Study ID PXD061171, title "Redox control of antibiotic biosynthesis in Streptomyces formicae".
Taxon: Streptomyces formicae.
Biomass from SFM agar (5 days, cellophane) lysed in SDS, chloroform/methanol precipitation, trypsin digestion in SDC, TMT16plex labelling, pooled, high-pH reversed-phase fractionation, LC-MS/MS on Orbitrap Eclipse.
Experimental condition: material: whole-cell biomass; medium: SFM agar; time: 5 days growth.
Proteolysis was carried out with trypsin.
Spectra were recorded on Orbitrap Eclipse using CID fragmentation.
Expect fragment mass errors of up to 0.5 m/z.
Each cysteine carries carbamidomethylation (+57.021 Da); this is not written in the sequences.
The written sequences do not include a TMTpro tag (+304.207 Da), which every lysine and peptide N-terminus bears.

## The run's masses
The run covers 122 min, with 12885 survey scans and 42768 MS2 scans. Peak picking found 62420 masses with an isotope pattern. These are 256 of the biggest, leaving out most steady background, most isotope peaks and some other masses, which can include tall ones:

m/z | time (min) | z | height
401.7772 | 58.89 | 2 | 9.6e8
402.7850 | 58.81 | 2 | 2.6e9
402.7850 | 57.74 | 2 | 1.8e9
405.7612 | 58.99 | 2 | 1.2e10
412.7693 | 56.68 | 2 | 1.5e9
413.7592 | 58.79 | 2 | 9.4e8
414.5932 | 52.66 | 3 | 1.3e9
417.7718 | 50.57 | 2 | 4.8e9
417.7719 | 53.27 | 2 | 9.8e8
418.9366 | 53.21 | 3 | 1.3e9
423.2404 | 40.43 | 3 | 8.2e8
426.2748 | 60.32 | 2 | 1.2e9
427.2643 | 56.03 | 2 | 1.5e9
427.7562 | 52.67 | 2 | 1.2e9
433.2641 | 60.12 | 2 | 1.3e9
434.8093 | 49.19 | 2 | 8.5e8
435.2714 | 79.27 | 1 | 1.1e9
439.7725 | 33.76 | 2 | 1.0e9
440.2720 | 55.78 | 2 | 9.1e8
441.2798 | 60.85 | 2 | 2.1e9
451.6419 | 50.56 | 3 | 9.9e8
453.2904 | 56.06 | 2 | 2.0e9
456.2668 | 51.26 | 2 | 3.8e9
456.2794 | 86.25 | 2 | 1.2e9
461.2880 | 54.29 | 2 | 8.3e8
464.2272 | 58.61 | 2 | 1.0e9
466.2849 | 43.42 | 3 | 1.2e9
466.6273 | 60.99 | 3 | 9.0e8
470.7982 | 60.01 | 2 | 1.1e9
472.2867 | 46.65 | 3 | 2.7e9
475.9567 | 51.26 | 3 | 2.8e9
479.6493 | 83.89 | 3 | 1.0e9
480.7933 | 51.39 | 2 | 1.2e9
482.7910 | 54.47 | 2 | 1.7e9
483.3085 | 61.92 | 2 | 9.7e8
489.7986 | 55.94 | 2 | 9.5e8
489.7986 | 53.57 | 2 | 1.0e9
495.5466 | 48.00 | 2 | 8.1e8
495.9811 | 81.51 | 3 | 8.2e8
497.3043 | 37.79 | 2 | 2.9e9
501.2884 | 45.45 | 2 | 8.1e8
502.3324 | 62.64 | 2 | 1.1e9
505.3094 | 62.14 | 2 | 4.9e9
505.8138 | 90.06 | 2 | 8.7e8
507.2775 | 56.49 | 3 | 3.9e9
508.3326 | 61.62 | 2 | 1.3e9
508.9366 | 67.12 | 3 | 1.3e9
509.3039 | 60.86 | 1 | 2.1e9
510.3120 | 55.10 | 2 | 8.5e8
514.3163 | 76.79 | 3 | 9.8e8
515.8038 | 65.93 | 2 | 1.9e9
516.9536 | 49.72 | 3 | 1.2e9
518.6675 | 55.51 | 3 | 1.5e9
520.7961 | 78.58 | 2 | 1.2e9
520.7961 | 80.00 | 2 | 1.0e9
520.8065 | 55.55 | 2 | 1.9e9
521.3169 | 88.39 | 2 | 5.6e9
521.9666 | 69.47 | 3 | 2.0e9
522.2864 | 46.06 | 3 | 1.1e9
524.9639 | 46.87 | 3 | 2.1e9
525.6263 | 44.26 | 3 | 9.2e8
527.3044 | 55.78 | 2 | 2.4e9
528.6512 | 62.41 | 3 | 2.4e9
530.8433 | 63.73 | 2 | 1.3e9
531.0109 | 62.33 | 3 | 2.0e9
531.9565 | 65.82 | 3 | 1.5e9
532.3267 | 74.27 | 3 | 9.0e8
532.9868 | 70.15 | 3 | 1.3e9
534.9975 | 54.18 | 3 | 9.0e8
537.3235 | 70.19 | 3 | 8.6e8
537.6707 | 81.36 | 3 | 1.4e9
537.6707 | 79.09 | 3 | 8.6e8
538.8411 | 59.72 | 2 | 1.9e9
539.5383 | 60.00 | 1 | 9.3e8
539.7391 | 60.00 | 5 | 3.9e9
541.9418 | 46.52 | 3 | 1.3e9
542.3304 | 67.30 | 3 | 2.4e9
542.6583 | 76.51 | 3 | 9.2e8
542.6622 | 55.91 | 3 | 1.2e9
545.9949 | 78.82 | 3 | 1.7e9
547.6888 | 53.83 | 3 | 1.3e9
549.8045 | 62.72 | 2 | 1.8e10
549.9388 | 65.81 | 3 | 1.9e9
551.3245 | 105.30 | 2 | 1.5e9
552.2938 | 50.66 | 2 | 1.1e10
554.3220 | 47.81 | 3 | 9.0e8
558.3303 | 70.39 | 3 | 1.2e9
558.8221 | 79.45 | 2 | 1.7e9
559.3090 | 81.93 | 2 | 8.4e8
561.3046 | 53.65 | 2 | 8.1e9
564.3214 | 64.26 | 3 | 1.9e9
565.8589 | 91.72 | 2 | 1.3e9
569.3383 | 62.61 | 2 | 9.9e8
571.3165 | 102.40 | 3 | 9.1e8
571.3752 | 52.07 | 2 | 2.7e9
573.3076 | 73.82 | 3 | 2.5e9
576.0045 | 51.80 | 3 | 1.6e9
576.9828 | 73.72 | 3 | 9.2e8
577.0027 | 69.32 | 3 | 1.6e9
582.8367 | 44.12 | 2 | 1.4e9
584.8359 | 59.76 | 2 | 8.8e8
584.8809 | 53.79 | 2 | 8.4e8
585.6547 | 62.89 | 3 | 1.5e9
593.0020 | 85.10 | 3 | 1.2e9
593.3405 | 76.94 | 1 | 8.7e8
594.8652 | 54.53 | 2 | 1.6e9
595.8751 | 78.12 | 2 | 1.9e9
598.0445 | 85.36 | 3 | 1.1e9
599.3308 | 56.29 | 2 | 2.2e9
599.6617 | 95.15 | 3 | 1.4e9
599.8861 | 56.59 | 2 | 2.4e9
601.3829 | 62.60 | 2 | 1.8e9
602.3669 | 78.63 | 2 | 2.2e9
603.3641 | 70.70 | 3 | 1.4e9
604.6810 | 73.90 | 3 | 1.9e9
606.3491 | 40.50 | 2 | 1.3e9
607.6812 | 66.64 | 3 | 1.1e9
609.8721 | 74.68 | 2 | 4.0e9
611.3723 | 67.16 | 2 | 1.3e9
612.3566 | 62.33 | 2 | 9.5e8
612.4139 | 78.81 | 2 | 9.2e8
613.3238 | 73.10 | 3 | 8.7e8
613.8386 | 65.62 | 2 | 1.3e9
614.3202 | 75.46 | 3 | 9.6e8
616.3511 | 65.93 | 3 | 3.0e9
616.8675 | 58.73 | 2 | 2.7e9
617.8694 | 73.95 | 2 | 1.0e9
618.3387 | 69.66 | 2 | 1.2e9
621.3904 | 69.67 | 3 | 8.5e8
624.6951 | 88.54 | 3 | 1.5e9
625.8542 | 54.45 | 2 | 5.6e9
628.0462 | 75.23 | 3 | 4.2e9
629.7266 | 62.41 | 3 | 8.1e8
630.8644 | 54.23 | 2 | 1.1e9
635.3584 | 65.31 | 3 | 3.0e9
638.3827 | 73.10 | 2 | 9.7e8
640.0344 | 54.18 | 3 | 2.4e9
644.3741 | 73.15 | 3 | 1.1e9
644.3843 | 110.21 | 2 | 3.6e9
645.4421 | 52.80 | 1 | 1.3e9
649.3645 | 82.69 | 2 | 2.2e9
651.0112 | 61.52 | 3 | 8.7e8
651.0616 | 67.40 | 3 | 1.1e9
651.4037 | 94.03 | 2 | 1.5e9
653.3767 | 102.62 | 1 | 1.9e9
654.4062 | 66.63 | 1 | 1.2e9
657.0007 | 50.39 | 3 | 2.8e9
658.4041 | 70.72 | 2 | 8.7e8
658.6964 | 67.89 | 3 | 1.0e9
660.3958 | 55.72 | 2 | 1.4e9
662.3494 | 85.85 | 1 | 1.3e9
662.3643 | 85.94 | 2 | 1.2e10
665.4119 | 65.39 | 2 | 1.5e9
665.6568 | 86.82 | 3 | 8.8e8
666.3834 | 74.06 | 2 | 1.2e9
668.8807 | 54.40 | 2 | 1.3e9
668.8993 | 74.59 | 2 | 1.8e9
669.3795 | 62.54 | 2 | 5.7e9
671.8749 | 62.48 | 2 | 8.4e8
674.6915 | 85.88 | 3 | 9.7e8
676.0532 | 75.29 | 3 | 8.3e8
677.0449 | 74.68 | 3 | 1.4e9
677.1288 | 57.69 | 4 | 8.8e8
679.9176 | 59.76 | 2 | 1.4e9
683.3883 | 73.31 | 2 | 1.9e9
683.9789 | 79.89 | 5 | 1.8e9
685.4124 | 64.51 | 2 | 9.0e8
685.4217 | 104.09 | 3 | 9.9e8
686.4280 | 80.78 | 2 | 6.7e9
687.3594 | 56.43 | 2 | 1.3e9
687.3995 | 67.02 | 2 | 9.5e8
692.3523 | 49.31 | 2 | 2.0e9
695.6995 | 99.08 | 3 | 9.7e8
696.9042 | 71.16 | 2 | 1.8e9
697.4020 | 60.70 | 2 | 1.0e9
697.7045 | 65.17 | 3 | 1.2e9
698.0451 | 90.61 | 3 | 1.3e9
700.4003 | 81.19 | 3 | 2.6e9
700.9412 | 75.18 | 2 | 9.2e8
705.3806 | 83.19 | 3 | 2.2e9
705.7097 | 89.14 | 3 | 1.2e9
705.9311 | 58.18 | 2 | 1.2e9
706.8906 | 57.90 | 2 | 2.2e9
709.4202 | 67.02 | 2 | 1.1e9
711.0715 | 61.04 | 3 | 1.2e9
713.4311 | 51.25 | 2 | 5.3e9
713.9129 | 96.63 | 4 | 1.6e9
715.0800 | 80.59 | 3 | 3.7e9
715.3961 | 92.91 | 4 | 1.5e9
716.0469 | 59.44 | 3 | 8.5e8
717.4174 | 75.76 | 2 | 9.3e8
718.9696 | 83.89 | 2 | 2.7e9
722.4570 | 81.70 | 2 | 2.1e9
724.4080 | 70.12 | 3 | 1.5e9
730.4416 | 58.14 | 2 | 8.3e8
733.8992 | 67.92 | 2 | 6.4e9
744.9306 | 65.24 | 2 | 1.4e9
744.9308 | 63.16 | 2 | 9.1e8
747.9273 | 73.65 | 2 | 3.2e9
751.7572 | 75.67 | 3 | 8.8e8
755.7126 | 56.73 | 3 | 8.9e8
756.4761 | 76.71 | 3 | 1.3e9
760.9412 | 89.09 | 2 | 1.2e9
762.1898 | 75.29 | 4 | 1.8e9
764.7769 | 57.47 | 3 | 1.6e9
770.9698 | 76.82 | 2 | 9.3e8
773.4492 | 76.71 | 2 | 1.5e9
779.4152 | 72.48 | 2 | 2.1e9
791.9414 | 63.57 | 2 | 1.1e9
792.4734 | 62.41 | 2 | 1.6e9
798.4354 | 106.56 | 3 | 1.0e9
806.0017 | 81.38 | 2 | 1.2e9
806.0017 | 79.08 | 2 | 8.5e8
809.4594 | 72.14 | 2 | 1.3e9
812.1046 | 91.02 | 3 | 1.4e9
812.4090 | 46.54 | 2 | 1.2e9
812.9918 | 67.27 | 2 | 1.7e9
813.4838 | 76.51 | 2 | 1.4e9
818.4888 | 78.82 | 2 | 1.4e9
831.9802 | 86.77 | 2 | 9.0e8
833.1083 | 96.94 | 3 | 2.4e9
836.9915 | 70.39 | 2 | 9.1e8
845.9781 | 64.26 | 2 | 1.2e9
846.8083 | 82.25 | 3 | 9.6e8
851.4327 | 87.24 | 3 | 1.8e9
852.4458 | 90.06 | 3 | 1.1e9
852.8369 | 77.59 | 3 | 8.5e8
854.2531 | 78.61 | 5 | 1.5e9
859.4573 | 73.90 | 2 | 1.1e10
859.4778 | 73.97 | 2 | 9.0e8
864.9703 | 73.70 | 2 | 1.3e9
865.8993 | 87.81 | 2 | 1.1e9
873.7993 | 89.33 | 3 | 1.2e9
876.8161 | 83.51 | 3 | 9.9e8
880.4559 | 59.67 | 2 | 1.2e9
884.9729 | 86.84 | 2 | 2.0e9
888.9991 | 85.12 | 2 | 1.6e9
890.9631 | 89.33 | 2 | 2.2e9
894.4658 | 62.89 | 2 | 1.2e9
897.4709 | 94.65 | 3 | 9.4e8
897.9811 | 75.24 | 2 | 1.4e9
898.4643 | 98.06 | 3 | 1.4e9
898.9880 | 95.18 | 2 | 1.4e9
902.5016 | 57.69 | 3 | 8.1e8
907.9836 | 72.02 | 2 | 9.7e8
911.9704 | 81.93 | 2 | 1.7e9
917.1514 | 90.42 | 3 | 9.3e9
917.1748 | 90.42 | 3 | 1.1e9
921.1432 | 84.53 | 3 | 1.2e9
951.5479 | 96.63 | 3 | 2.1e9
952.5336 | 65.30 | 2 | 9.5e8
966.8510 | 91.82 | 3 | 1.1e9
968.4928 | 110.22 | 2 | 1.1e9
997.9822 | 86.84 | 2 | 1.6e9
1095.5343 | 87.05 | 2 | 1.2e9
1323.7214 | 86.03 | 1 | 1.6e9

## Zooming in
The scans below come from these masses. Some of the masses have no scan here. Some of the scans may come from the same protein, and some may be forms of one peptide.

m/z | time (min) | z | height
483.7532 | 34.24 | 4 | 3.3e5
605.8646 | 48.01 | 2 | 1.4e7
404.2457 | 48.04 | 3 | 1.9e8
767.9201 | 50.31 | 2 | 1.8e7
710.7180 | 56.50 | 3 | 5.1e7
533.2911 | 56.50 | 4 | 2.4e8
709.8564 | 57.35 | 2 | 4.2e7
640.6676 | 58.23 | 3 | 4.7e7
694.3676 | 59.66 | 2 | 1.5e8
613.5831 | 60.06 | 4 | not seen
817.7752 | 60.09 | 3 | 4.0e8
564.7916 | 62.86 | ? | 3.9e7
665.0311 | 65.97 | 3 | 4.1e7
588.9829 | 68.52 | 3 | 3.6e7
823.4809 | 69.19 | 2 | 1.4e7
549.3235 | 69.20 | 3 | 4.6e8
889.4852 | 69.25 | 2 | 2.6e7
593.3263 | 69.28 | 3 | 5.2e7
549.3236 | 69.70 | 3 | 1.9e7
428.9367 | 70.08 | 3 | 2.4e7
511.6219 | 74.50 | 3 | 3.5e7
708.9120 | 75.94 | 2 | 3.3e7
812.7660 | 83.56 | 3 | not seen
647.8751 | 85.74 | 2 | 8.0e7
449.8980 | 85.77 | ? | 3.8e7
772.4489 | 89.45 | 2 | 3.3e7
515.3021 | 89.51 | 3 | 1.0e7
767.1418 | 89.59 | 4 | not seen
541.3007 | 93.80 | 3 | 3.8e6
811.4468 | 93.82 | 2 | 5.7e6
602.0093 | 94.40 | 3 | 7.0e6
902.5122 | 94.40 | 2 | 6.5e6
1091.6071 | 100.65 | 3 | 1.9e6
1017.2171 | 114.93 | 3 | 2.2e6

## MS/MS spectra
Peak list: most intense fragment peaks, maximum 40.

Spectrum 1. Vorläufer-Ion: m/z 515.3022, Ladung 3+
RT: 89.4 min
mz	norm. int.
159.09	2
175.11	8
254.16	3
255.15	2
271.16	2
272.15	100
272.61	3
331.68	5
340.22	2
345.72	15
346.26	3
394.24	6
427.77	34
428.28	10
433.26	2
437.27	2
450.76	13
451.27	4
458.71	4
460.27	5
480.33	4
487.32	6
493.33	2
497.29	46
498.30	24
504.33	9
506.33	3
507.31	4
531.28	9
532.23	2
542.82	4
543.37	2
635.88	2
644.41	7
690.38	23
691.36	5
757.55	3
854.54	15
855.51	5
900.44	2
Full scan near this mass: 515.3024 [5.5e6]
Putative peptide: QAWPLLADAVR
Confidence: 99%
Peak identities: y8++ (427.77), b3 (690.38), y8 (854.54), b3++ (345.72), b5++ (450.76), y5 (531.28), b2 (504.33), y1 (175.11), y6 (644.41), b2-NH3 (487.32), y8 13C (855.51), y4 (460.27), b3 13C (691.36), b6++ (507.31), b7++ (542.82), y7 (757.55), W immonium (159.09), b9++ (635.88), b5 (900.44), b1 (433.26), y5 13C (532.23)

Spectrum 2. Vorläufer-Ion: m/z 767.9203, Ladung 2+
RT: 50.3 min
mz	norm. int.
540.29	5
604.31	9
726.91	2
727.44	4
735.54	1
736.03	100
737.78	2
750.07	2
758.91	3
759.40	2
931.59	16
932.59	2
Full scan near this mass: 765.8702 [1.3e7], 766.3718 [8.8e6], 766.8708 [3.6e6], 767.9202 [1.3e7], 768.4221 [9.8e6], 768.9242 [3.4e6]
Putative peptide: LLREDAPGGM[Oxidation]R
Confidence: 55%
Peak identities: b5 (931.59), y6 (604.31), parent-H2O++ (758.91), b5 13C (932.59)

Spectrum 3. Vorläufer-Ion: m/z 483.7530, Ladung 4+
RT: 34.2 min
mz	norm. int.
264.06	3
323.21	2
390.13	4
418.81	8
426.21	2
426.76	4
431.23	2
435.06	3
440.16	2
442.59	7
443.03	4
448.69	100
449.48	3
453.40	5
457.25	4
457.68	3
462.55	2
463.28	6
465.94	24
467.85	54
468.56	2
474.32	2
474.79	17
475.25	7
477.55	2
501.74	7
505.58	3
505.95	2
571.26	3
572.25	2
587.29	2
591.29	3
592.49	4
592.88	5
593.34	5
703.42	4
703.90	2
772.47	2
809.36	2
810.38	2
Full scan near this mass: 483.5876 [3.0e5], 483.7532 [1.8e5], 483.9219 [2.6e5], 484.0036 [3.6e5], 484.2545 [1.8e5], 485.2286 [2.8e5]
Putative peptide: NKYEM[Oxidation]DHASGR
Confidence: 40%
Peak identities: y4 (390.13), b6++ (703.42)

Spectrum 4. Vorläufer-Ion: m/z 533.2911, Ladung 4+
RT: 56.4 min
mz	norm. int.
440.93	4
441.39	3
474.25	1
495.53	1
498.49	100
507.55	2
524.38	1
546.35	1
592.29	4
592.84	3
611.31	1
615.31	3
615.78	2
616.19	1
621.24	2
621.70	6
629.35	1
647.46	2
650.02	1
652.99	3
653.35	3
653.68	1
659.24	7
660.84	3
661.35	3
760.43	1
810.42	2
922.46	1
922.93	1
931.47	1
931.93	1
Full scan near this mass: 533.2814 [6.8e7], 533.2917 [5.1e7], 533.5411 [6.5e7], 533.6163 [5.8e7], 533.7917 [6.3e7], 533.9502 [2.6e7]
Putative peptide: AGLTYHGYRPVPGTSLH
Confidence: 90%
Peak identities: y12++ (660.84), b4 (647.46)

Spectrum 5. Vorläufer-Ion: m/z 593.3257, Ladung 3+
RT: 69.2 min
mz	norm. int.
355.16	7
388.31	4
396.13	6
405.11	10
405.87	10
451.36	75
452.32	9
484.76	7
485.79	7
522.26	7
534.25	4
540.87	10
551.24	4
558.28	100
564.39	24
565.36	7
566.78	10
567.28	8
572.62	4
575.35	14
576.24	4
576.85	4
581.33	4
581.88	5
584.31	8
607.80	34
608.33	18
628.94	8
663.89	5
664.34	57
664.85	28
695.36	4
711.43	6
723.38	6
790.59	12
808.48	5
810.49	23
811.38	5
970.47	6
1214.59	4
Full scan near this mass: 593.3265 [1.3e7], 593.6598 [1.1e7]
Putative peptide: AYTAVCDELK
Confidence: 99%
Peak identities: y1 (451.36), b9++ (664.34), b8++ (607.80), y2 (564.39), b5 (810.49), y4-H2O (790.59), b5++ (405.87), y1 13C (452.32), y5++ (484.76), y2 13C (565.36), b6 (970.47), b4 (711.43), b5 13C (811.38), y4 (808.48), b8 (1214.59)

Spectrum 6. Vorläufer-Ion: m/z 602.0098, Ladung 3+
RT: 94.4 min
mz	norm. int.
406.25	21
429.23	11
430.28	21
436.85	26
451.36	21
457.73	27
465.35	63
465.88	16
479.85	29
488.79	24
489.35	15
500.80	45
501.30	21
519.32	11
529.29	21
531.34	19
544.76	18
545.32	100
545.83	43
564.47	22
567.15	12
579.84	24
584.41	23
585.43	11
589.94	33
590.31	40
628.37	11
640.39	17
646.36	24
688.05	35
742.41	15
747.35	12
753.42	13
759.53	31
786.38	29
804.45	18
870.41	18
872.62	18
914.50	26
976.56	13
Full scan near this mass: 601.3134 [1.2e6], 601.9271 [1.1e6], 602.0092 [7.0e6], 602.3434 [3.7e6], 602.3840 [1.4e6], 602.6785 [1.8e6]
Putative peptide: LLDILGAGTDTPSAR
Confidence: 99%
Peak identities: b6++ (465.35), b7++ (500.80), b11++ (688.05), b4 (759.53), y10-H2O (914.50), y12++ or b9++ (579.84), y6 (646.36), y4 (430.28), b8++ (529.29), y5 (531.34), y8 (804.45), b5 (872.62), y7 (747.35)

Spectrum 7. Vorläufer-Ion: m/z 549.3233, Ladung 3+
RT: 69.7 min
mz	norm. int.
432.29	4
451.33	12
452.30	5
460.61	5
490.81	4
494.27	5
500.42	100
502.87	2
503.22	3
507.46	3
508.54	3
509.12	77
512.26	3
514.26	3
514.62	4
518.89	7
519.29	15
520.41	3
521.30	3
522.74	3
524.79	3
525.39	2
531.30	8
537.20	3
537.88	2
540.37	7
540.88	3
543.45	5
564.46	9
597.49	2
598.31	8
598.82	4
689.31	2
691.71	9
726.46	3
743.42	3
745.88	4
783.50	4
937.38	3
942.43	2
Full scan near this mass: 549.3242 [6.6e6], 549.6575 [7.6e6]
Putative peptide: TLYTHFAGK
Confidence: 95%
Peak identities: b2 (519.29), y1 (451.33), y7++ (564.46), b8++ (598.31), y1 13C (452.30), y5++ (432.29), b4 (783.50), y4 (726.46), b2 13C (520.41)

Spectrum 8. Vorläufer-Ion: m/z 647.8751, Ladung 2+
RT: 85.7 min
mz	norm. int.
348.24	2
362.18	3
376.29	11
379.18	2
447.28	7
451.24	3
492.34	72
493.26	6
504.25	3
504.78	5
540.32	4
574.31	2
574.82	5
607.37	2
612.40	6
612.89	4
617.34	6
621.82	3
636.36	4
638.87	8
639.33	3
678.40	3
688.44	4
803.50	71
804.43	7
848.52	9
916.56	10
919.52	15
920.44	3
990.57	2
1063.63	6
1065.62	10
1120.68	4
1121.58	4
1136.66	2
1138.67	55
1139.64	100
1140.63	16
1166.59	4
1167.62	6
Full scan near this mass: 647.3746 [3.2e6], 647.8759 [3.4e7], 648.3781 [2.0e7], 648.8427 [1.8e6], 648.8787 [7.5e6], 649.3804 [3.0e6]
Putative peptide: AAGLADLFGR
Confidence: 99%
Peak identities: y4 (492.34), b6 (803.50), y9 (919.52), b1 (376.29), b7 (916.56), y8 (848.52), parent-H2O++ (638.87), b6 13C (804.43), b2 (447.28), b8 (1063.63), b4 (617.34), y4 13C (493.26), b5 (688.44), b9 (1120.68), b3 (504.25), y6 (678.40), y9 13C (920.44), y3-NH3 (362.18), y5 (607.37), a1 (348.24), y3 (379.18)

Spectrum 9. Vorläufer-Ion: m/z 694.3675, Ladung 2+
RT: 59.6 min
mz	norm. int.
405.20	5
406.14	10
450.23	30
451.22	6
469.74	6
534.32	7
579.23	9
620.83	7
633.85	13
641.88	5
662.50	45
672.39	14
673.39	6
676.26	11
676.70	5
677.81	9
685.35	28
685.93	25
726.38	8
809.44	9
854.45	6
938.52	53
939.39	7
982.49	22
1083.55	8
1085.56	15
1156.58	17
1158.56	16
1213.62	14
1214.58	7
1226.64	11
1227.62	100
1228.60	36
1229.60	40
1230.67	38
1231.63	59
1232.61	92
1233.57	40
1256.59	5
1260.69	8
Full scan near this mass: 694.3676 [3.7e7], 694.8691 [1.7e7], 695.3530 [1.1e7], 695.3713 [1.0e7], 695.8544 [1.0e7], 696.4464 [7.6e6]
Putative peptide: TQQFEFAGR
Confidence: 99%
Peak identities: b5 (938.52), b3 (662.50), y4 (450.23), parent-H2O++ (685.35), y8 (982.49), b7 (1156.58), b6 (1085.56), b8 (1213.62), b1 (406.14), b4 (809.44), y5 (579.23), y6 (726.38), b8 13C (1214.58), b2 (534.32), b5 13C (939.39), y7 (854.45), y4 13C (451.22)

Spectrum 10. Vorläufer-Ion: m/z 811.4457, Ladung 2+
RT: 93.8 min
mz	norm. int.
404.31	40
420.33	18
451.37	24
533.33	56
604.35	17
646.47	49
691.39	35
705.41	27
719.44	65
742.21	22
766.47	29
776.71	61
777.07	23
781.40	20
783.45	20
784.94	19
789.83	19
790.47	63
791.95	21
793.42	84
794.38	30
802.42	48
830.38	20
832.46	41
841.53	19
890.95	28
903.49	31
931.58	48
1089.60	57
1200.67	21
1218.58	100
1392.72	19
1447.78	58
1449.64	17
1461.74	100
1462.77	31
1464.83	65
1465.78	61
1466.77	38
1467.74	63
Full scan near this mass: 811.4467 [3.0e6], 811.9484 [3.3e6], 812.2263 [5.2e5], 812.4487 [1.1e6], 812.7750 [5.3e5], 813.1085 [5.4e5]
Putative peptide: VEWLVSSLNDR
Confidence: 99%
Peak identities: y10 (1218.58), b3 (719.44), y7 (790.47), b10 (1447.78), y9 (1089.60), b2 (533.33), parent-H2O++ (802.42), b5 (931.58), b4 (832.46), b1 or y3 (404.31), y6 (691.39), y8 (903.49), b8-H2O (1200.67), y5 (604.35)

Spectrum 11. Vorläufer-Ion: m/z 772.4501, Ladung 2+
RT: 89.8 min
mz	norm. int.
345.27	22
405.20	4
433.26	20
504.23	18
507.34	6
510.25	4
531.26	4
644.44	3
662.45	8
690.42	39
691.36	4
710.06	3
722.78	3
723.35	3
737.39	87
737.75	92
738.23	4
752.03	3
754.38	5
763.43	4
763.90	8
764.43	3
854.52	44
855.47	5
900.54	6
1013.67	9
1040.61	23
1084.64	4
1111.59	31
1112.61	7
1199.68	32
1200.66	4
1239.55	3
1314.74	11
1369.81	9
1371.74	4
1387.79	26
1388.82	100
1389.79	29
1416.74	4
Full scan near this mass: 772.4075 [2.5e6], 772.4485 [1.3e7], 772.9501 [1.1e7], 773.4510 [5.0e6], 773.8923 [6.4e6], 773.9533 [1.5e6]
The same neutral mass as scan 1, at another charge and at about the same time. Recurring here: scan 1's b1, b2, b3, b5, y5, y6 and y8.
Putative peptide: QAWPLLADAVR
Confidence: 99%
Peak identities: y8 (854.52), b3 (690.42), b8 (1199.68), y10 (1111.59), y9 (1040.61), y3 (345.27), b1 (433.26), b2 (504.23), b6 (1013.67), b10 (1369.81), a3 (662.45), y10 13C (1112.61), b5 (900.54), y8 13C (855.47), y5 (531.26), b7 (1084.64), b3 13C (691.36), b8 13C (1200.66), a1 (405.20), parent-H2O++ (763.43), y6 (644.44)

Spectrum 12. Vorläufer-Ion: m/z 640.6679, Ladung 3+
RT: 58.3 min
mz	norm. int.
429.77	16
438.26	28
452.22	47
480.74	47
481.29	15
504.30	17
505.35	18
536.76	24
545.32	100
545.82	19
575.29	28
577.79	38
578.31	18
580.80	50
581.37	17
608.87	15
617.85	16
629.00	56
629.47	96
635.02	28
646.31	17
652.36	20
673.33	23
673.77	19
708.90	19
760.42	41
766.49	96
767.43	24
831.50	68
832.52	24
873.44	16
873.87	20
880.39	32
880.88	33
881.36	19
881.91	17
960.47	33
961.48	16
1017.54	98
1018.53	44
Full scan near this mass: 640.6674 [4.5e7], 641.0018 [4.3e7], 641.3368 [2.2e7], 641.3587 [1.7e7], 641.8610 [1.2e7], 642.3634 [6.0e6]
Putative peptide: SLFNHGEANAASIER
Confidence: 99%
Peak identities: b7++ (545.32), y10 (1017.54), b4 (766.49), y8 (831.50), b9-H2O++ (629.00), b8++ (580.80), b5++ (452.22), y9++ or b6++ (480.74), y10 13C (1018.53), y7 (760.42), y11++ (577.79), y9 (960.47), y5 (575.29), y8 13C (832.52), b4 13C (767.43), b10++ (673.33), b3 (652.36), b2 (505.35), y4 (504.30), y6 (646.31), y9 13C (961.48), b14++ (873.44)

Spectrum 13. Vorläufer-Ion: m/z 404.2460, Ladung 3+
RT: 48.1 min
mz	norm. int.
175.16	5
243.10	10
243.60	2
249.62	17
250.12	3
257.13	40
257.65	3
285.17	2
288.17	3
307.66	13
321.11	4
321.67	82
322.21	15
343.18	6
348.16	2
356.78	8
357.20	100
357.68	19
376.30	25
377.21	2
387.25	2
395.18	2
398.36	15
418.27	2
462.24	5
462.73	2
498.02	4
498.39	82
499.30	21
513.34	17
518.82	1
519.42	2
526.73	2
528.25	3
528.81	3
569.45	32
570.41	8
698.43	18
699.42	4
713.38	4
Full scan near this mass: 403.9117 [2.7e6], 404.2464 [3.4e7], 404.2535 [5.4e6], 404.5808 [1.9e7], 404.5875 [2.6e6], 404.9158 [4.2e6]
Putative peptide: AHEAPLLR
Confidence: 99%
Peak identities: b4++ (357.20), b3++ (321.67), y4 (498.39), b2++ (257.13), y5 (569.45), b1 (376.30), y4 13C (499.30), y6 (698.43), b2 (513.34), y4++ (249.62), parent-H2O+++ (398.36), y5 13C (570.41), b6++ (462.24), y1 (175.16), b4 (713.38), y6 13C (699.42), y2 (288.17), y7++ (418.27), b1 13C (377.21)

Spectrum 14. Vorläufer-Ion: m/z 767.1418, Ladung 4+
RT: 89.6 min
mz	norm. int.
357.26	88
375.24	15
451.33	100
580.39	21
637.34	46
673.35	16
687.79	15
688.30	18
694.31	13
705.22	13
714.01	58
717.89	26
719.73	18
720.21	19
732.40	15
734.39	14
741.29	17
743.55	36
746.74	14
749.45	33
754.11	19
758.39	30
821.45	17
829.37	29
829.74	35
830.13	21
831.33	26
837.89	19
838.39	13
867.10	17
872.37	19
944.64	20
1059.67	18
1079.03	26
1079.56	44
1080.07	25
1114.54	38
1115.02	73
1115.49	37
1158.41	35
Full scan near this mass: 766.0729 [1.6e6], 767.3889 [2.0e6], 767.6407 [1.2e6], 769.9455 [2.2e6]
Putative peptide: AGDLLAVDWEWTGEHTAASNGEK
Confidence: 90%
Peak identities: y1 (451.33), b18++ (1115.02), y3 (637.34), b19++ (1158.41), b17++ (1079.03), b12++ (831.33), y2 (580.39), b7 (944.64), b8 (1059.67), y5-NH3 (821.45), y17+++ (741.29), y4-NH3 (734.39), y5 (838.39)

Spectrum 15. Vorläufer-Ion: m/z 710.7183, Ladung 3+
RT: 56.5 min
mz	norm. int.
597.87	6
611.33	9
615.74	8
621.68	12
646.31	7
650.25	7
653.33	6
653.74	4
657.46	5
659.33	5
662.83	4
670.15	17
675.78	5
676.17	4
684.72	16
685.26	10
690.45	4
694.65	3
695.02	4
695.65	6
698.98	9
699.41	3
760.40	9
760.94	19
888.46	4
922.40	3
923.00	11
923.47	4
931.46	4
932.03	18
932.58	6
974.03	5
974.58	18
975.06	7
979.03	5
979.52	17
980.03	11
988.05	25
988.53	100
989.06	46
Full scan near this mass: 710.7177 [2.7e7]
Putative peptide: AGLTYHGYRPVPGTSLH
Confidence: 40%
Peak identities: b16++ (988.53), b15+++ (621.68), b11++ (760.40), y6 (611.33), b15++ (931.46)

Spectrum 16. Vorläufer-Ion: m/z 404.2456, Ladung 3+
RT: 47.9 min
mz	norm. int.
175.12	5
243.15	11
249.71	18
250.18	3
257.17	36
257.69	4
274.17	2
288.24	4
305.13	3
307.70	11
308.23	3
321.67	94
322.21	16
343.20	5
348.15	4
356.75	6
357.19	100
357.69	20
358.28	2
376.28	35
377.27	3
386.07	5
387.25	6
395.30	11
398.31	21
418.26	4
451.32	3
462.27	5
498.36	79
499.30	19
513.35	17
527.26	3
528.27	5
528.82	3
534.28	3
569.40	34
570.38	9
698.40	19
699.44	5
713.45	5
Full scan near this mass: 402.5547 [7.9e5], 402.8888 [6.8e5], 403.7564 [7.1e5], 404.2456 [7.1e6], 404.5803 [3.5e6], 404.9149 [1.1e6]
The same precursor as scan 13 and at about the same time. The peaks in common include scan 13's b6++, y1, y2, y4, y4++, y5, y6 and y7++.
Putative peptide: AHEAPLLR
Confidence: 99%
Peak identities: b4++ (357.19), b3++ (321.67), y4 (498.36), b2++ (257.17), b1 (376.28), y5 (569.40), parent-H2O+++ (398.31), y4 13C (499.30), y6 (698.40), y4++ (249.71), b2 (513.35), y5 13C (570.38), y6 13C (699.44), y1 (175.12), b6++ (462.27), b4 (713.45), y2 (288.24), y7++ (418.26), b1 13C (377.27)

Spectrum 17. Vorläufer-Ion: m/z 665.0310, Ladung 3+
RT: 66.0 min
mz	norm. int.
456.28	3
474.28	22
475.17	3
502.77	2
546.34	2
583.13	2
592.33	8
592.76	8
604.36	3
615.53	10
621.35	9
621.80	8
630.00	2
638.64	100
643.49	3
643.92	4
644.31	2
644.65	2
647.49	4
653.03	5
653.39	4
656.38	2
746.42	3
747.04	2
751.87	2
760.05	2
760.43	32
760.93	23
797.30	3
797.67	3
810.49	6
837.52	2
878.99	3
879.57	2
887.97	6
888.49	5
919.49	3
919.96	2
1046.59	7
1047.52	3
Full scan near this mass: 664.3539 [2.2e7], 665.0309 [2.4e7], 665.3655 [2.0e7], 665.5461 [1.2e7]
Putative peptide: AGLTYHGYRPVPGTSL
Confidence: 99%
Peak identities: b11++ (760.43), y5 (474.28), b15-H2O+++ (615.53), b15+++ (621.35), y11++ (592.33), y10 (1046.59), b14++ (887.97), b5 (810.49), b4 (647.49), y5-H2O (456.28), y10 13C (1047.52), y5 13C (475.17), b3 (546.34)

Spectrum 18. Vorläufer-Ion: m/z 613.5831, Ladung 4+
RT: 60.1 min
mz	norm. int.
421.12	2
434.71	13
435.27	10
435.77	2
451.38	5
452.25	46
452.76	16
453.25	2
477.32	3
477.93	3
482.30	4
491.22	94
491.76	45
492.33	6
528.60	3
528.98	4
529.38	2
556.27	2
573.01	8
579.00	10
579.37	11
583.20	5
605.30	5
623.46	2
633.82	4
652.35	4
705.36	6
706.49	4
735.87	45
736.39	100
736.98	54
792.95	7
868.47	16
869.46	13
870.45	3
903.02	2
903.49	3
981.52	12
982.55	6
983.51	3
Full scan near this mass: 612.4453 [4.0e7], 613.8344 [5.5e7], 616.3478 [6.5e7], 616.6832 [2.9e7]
Putative peptide: NQTGYIPAGIEQTGHEK
Confidence: 90%
Peak identities: y11++ (736.39), y11+++ (491.22), b5 (868.47), y10-H2O+++ (452.76), b6 (981.52), b4 (705.36), b6 13C (982.55), y1 (451.38), y8++ (623.46)

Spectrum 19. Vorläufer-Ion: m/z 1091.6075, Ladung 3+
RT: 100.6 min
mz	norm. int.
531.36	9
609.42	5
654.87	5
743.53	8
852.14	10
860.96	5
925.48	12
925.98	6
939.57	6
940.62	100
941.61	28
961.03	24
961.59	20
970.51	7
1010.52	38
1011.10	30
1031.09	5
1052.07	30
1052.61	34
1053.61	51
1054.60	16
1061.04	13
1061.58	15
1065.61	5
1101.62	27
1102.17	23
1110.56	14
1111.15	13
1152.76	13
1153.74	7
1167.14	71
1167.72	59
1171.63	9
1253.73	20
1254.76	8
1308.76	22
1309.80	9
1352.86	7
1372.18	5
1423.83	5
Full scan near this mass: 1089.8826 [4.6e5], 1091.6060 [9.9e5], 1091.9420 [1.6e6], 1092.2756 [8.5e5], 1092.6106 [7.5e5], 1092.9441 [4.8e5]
Putative peptide: LIPDWELHPESVEAVTVLPSFASK
Confidence: 99%
Peak identities: y6 (940.62), b18++ (1167.14), y7 (1053.61), b15++ (1010.52), y17++ or b16-H2O++ (1052.07), y6 13C (941.61), b17-H2O++ (1101.62), b14++ (961.03), b8 (1308.76), y9 (1253.73), y7 13C (1054.60), b17++ (1110.56), y8 (1152.76), b16++ (1061.04), b13++ or y15-H2O++ (925.48), b12-H2O++ (852.14), b2 (531.36), b7 (1171.63), b8 13C (1309.80), y9 13C (1254.76), b4 (743.53), y10 (1352.86), y11 (1423.83), y3 (609.42), y22++ (1372.18), b8++ (654.87)

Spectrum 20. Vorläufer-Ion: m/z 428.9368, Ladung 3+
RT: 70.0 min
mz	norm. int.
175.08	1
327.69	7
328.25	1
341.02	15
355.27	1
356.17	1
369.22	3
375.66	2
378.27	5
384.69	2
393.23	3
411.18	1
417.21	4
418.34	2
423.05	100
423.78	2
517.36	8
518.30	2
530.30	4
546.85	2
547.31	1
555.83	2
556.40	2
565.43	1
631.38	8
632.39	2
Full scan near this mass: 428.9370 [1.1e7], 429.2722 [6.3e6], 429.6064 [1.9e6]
Putative peptide: LVHTLLER
Confidence: 99%
Peak identities: parent-H2O+++ (423.05), y5 (631.38), b2 (517.36), b3++ (327.69), b4++ (378.27), y3 (417.21), y4 (530.30), b4-H2O++ (369.22), y6++ (384.69), y5 13C (632.39), y6-H2O++ (375.66), b7++ (555.83), b2 13C (518.30)

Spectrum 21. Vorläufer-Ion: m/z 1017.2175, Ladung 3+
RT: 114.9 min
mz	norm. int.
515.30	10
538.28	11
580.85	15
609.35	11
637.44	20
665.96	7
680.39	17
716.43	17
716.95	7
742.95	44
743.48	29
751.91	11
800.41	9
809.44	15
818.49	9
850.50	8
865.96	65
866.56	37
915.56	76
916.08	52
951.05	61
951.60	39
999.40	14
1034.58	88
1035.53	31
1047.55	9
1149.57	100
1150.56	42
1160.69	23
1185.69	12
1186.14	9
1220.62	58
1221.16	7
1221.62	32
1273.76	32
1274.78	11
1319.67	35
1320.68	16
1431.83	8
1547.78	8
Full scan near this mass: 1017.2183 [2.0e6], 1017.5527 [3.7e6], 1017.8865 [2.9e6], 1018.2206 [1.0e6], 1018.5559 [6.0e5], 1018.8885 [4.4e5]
Putative peptide: EVTAIASALLGTADIVADPSGLAADFTR
Confidence: 99%
Peak identities: y11 (1149.57), y10 (1034.58), b16++ (915.56), b15++ (865.96), b17++ (951.05), y12 (1220.62), y11 13C (1150.56), y13 (1319.67), b10 (1273.76), y10 13C (1035.53), b9 (1160.69), b10++ (637.44), y6 (680.39), y13 13C (1320.68), b14++ (809.44), b9++ (580.85), b22++ (1185.69), y4 (538.28), b10 13C (1274.78), b13++ (751.91), y5 (609.35), b2-H2O (515.30), b8 (1047.55), b5-H2O or b14-H2O++ (800.41), b5 (818.49), y8 (850.50), y15 (1547.78), b12 (1431.83), b11++ (665.96), b23++ (1221.16), y14++ (716.95)

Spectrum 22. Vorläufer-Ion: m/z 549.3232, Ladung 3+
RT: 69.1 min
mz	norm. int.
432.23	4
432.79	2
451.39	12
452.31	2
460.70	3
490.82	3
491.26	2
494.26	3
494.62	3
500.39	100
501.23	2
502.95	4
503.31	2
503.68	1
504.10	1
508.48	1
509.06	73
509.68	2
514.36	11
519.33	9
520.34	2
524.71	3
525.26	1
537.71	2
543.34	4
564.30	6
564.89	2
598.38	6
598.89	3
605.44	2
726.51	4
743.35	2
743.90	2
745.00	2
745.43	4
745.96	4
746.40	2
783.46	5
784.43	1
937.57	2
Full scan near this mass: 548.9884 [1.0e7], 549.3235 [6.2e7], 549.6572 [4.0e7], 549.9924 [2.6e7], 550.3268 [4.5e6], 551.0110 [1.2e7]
Same precursor as scan 7. Shared peaks include that scan's b2, b4, b8++, y1, y4, y5++ and y7++.
Putative peptide: TLYTHFAGK
Confidence: 99%
Peak identities: y1 (451.39), b2 (519.33), b8++ (598.38), y7++ (564.30), b4 (783.46), y4 (726.51), y5++ (432.23), b5++ (460.70), y1 13C (452.31), b2 13C (520.34), b4 13C (784.43)

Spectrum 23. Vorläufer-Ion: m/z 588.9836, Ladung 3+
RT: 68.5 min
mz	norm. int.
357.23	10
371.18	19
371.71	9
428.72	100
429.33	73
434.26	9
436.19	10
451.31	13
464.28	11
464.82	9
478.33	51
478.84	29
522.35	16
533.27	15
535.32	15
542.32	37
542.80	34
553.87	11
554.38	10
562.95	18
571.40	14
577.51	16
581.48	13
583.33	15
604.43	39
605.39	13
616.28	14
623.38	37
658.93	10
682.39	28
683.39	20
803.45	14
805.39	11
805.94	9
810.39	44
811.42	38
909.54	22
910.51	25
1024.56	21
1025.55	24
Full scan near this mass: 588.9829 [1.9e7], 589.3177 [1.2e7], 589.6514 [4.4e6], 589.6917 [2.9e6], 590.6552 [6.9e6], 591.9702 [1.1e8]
Putative peptide: EVAHDVQFVNFR
Confidence: 99%
Peak identities: b5++ (428.72), b6++ (478.33), y6 (810.39), b3 (604.43), b7++ (542.32), y5 (682.39), y7 (909.54), y8 (1024.56), b4++ (371.18), y4 (535.32), b2 or b7-H2O++ (533.27), parent-H2O+++ (583.33), b3 13C (605.39), y9++ (581.48), y3 (436.19), b1 (434.26)

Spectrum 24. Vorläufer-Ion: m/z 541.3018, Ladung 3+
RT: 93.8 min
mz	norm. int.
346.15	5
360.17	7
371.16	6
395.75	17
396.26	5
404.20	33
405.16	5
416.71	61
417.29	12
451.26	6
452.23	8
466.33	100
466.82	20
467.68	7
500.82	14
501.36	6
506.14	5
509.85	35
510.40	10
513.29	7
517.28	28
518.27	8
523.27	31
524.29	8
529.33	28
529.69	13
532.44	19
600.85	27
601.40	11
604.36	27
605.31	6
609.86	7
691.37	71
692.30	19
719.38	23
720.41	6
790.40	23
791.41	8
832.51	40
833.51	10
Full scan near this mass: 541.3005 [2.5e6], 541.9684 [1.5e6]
Same neutral mass as scan 10, in a different charge state and at about the same time. Recurring here: scan 10's b3, b4, y5 and y7.
Putative peptide: VEWLVSSLNDR
Confidence: 99%
Peak identities: b5++ (466.33), y6 or a3 (691.37), b4++ (416.71), b4 (832.51), b6++ (509.85), y3 (404.20), y4 (517.28), b8-H2O++ or y10-H2O++ (600.85), y5 (604.36), b3 (719.38), y7 (790.40), y7++ (395.75), b6-H2O++ (500.82), b4 13C (833.51), y8++ (452.23), y4 13C (518.27), y7 13C (791.41), y5 13C (605.31), b3 13C (720.41), y3 13C (405.16), y6++ (346.15)

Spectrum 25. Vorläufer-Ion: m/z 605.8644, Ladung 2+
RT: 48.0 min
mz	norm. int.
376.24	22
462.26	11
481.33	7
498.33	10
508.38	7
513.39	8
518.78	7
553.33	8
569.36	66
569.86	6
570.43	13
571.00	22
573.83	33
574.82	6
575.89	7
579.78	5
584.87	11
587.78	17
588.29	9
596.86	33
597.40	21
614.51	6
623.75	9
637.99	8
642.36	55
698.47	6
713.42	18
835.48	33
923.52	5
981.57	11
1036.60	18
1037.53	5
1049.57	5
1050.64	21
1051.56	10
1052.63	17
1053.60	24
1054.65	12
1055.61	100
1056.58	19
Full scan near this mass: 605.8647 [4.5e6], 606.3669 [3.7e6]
The same neutral mass as scan 16, at another charge and at about the same time. The peaks in common include scan 16's b1, b2, b4, b6++, y4, y5 and y6.
Putative peptide: AHEAPLLR
Confidence: 99%
Peak identities: y5 (569.36), b3 (642.36), parent-H2O++ (596.86), y7 (835.48), b1 (376.24), b7 (1036.60), b4 (713.42), b6++ (462.26), y4 (498.33), b2 (513.39), b7++ (518.78), y4-NH3 (481.33), y6 (698.47), b7 13C (1037.53), b6 (923.52)

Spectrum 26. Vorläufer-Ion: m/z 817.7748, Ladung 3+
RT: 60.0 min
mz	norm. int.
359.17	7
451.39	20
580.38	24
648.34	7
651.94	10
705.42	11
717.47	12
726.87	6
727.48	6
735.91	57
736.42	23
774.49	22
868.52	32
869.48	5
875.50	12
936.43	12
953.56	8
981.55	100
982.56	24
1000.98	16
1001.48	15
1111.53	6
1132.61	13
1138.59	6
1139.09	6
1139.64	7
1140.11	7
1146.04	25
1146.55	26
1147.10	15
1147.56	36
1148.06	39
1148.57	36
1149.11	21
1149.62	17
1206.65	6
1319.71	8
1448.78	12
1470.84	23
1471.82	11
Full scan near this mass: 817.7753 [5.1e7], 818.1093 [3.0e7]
Same neutral mass as scan 18, in a different charge state and at about the same time. Recurring here: scan 18's b4, b6, y1 and y11++.
Putative peptide: NQTGYIPAGIEQTGHEK
Confidence: 99%
Peak identities: b6 (981.55), y11++ (735.91), b6 13C (982.56), y2 (580.38), y11 (1470.84), y4 (774.49), y1 (451.39), b16++ (1000.98), y7 (1132.61), y3 (717.47), y5 (875.50), b15++ (936.43), b11 (1448.78), y11 13C (1471.82), b4 (705.42), y9++ (651.94), b10 (1319.71), y3++ (359.17), b3 (648.34), b9 (1206.65), y11-H2O++ (726.87)

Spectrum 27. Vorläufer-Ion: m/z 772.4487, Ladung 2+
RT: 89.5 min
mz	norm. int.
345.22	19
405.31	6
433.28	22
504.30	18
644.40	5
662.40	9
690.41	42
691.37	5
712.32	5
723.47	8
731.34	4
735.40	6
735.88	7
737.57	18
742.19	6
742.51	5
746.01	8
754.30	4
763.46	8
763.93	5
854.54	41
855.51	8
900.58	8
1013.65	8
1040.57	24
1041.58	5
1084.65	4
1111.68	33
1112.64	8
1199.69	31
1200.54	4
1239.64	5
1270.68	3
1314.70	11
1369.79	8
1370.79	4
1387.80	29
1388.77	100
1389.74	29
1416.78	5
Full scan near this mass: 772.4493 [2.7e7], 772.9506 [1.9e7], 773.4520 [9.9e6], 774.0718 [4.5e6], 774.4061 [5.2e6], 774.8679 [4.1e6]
The same neutral mass as scan 1, in a different charge state and at about the same time. Recurring here: scan 1's b1, b2, b3, b5, y6 and y8.
Putative peptide: QAWPLLADAVR
Confidence: 99%
Peak identities: b3 (690.41), y8 (854.54), y10 (1111.68), b8 (1199.69), y9 (1040.57), b1 (433.28), y3 (345.22), b2 (504.30), a3 (662.40), b10 (1369.79), b5 (900.58), parent-H2O++ (763.46), y10 13C (1112.64), b6 (1013.65), y8 13C (855.51), a1 (405.31), y6 (644.40), y9 13C (1041.58), b3 13C (691.37), b8 13C (1200.54), b10 13C (1370.79), b7 (1084.65), b9 (1270.68)

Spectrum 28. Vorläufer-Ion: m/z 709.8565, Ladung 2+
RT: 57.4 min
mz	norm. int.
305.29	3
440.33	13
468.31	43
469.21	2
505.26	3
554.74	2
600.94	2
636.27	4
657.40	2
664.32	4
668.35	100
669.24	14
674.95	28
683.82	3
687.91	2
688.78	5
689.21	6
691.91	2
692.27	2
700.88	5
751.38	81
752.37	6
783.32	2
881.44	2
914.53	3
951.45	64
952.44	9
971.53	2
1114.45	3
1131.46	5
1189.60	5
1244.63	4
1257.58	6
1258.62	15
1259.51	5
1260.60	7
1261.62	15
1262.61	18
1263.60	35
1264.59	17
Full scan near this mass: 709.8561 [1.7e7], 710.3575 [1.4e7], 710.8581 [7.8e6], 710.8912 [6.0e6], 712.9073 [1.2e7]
Putative peptide: YPADYGCIR
Confidence: 99%
Peak identities: y5 (668.35), b4 (751.38), y8 (951.45), b1 (468.31), y5 13C (669.24), a1 (440.33), y8 13C (952.44), b4 13C (752.37), b7 (1131.46), parent-H2O++ (700.88), b8 (1244.63), b3 (636.27), y4 (505.26), b5 (914.53), b7-NH3 (1114.45), y6 (783.32), b6 (971.53), b1 13C (469.21)

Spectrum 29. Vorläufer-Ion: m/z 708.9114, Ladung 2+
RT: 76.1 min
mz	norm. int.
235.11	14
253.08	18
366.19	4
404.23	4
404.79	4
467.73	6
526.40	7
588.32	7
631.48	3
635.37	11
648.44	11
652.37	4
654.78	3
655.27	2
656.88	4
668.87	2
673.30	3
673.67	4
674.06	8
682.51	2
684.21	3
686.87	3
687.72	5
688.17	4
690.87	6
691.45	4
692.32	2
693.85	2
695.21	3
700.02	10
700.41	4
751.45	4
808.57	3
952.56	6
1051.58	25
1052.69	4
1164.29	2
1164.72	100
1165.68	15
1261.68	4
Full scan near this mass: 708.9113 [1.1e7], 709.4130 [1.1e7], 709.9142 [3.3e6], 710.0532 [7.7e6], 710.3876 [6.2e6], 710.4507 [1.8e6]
Putative peptide: VALYGSGVLPH
Confidence: 99%
Peak identities: b9 (1164.72), b8 (1051.58), y2 (253.08), b9 13C (1165.68), y2-H2O (235.11), y7-H2O (648.44), parent-H2O++ (700.02), b3 (588.32), b7 (952.56), b1 (404.23), b4 (751.45), b8 13C (1052.69), b10 (1261.68), y3 (366.19), b5 (808.57)

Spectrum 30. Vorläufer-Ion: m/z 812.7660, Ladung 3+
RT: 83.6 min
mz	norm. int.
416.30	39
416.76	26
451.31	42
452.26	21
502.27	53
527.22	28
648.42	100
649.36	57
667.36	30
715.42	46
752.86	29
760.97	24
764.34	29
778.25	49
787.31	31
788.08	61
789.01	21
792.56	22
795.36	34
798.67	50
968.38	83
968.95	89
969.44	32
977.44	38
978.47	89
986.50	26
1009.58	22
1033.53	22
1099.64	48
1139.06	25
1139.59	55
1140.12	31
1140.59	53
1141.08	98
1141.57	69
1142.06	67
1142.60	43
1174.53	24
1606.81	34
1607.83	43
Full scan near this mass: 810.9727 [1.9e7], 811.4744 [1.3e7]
Putative peptide: AALRDPGAFEIQVFDETPR
Confidence: 45%
Peak identities: b15++ (968.38), y4 (502.27), b5++ (416.30), b12++ (787.31), b10++ (667.36), y6 (764.34), y17-H2O++ (986.50)

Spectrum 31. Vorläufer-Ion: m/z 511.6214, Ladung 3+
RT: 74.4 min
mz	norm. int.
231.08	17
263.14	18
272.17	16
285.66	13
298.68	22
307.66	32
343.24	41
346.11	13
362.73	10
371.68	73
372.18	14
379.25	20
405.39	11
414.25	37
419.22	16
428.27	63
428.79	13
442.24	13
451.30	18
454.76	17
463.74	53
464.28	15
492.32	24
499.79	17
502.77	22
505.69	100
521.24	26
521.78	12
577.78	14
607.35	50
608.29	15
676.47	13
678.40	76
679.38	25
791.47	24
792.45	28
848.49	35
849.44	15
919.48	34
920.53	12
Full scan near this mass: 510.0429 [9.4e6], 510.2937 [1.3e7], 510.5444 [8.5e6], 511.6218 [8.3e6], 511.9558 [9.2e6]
Compared with scan 8, the neutral mass is about 238.11 Da heavier. The peaks in common include scan 8's y3, y4, y5, y6, y8 and y9.
Putative peptide: HTAAGLADLFGR
Confidence: 99%
Peak identities: parent-H2O+++ (505.69), y6 (678.40), b5++ (371.68), b6++ (428.27), b7++ (463.74), y5 (607.35), b4++ (343.24), a1 (414.25), y8 (848.49), y9 (919.48), b3++ (307.66), b8++ (521.24), y6 13C (679.38), y4 (492.32), y7 (791.47), y3 (379.25), y9-H2O++ (451.30), b7-H2O++ (454.76), b2++ (272.17), y8 13C (849.44), y5 13C (608.29), b9++ (577.78), b1 (442.24), y9 13C (920.53)

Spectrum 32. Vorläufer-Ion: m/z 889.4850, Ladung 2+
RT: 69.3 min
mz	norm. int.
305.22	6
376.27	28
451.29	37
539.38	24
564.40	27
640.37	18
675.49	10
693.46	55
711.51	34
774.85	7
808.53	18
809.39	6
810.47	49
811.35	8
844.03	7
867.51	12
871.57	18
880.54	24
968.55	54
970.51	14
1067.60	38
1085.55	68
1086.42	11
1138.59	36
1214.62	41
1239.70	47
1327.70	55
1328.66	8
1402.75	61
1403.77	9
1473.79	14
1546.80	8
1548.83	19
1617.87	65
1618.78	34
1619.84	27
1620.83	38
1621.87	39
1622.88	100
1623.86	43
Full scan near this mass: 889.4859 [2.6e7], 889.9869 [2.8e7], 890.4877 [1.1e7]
Same neutral mass as scan 5, at another charge and at about the same time. The peaks in common include that scan's b4, b5, b6, b8, y1, y2 and y4.
Putative peptide: AYTAVCDELK
Confidence: 99%
Peak identities: b7 (1085.55), y9 (1402.75), y3 (693.46), b9 (1327.70), y5 (968.55), b5 (810.47), y8 (1239.70), b8 (1214.62), y6 (1067.60), y1 (451.29), y7 (1138.59), b4 (711.51), b1 (376.27), y2 (564.40), b2 (539.38), parent-H2O++ (880.54), b3 (640.37), y4 (808.53), b6 (970.51), b7 13C (1086.42), y3-H2O (675.49), y9 13C (1403.77), b5 13C (811.35), b9 13C (1328.66), y4 13C (809.39)

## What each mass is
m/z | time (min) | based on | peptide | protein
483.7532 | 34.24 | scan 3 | NKYEM[Oxidation]DHASGR (only a guess) | ppa, if the peptide is right
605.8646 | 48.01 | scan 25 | AHEAPLLR | Uncharacterized protein (A0A291QJ05)
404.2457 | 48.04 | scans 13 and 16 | AHEAPLLR | Uncharacterized protein (A0A291QJ05)
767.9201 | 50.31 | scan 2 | LLREDAPGGM[Oxidation]R (uncertain) | O-methyltransferase (A0A291QIR9), if the peptide is right
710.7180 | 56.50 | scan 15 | AGLTYHGYRPVPGTSLH (only a guess) | O-methyltransferase (A0A291QIR9), if the peptide is right
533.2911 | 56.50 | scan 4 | AGLTYHGYRPVPGTSLH | O-methyltransferase (A0A291QIR9)
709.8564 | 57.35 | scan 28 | YPADYGCIR | ppa
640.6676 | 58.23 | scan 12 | SLFNHGEANAASIER | Uncharacterized protein (A0A291QJ05)
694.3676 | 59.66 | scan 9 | TQQFEFAGR | Uncharacterized protein (A0A291QJ05)
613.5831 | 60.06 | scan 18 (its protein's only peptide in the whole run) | NQTGYIPAGIEQTGHEK | Probable cytochrome c oxidase subunit 2 (A0A291Q615) (rests on one peptide)
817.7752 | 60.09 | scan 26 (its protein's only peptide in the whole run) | NQTGYIPAGIEQTGHEK | Probable cytochrome c oxidase subunit 2 (A0A291Q615) (rests on one peptide)
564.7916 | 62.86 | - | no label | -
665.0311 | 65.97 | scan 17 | AGLTYHGYRPVPGTSL | O-methyltransferase (A0A291QIR9)
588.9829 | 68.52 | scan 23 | EVAHDVQFVNFR | Uncharacterized protein (A0A291QJ05)
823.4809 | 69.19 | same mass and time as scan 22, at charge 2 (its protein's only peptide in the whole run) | TLYTHFAGK | Helix-turn-helix transcriptional regulator (A0ABY3WQ77) (rests on one peptide)
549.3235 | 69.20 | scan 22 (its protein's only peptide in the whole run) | TLYTHFAGK | Helix-turn-helix transcriptional regulator (A0ABY3WQ77) (rests on one peptide)
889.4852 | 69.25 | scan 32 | AYTAVCDELK | Uncharacterized protein (A0A291QJ05)
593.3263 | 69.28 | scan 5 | AYTAVCDELK | Uncharacterized protein (A0A291QJ05)
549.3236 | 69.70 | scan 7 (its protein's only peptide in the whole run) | TLYTHFAGK | Helix-turn-helix transcriptional regulator (A0ABY3WQ77) (rests on one peptide)
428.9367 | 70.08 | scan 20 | LVHTLLER | O-methyltransferase (A0A291QIR9)
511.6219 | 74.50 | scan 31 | HTAAGLADLFGR | O-methyltransferase (A0A291QIR9)
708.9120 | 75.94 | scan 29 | VALYGSGVLPH | Uncharacterized protein (A0A291QJ05)
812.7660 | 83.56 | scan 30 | AALRDPGAFEIQVFDETPR (only a guess) | Uncharacterized protein (A0A291QIC2), if the peptide is right
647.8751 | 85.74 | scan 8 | AAGLADLFGR | O-methyltransferase (A0A291QIR9)
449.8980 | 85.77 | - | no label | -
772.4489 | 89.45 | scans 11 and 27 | QAWPLLADAVR | O-methyltransferase (A0A291QIR9)
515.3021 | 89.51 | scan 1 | QAWPLLADAVR | O-methyltransferase (A0A291QIR9)
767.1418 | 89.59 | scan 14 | AGDLLAVDWEWTGEHTAASNGEK | Hydrolase (A0A291QG01)
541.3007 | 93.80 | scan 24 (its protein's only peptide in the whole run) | VEWLVSSLNDR | N-acetyltransferase domain-containing protein (A0A291QFW7) (rests on one peptide)
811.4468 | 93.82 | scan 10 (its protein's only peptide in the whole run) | VEWLVSSLNDR | N-acetyltransferase domain-containing protein (A0A291QFW7) (rests on one peptide)
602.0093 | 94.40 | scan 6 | LLDILGAGTDTPSAR | Uncharacterized protein (A0A291QIC2)
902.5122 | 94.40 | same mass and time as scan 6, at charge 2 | LLDILGAGTDTPSAR | Uncharacterized protein (A0A291QIC2)
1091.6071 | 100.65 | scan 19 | LIPDWELHPESVEAVTVLPSFASK | Uncharacterized protein (A0A291QJ05)
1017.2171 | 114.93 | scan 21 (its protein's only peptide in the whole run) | EVTAIASALLGTADIVADPSGLAADFTR | VWFA domain-containing protein (A0A291Q8F1) (rests on one peptide)

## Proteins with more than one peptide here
- Scans 1, 4, 8, 11, 17, 20, 27 and 31: 6 peptides of O-methyltransferase (KY5_6672c, A0A291QIR9). These scans cover residues 114-124, 190-197 and 308-336 of its 342 residues. Scans 2 and 15 may belong here too.
- Scans 5, 9, 12, 13, 16, 19, 23, 25, 29 and 32: 7 peptides of Uncharacterized protein (KY5_6407c, A0A291QJ05). These scans cover residues 30-53, 273-283, 355-362, 382-390, 407-416, 425-436 and 479-493 of its 525 residues.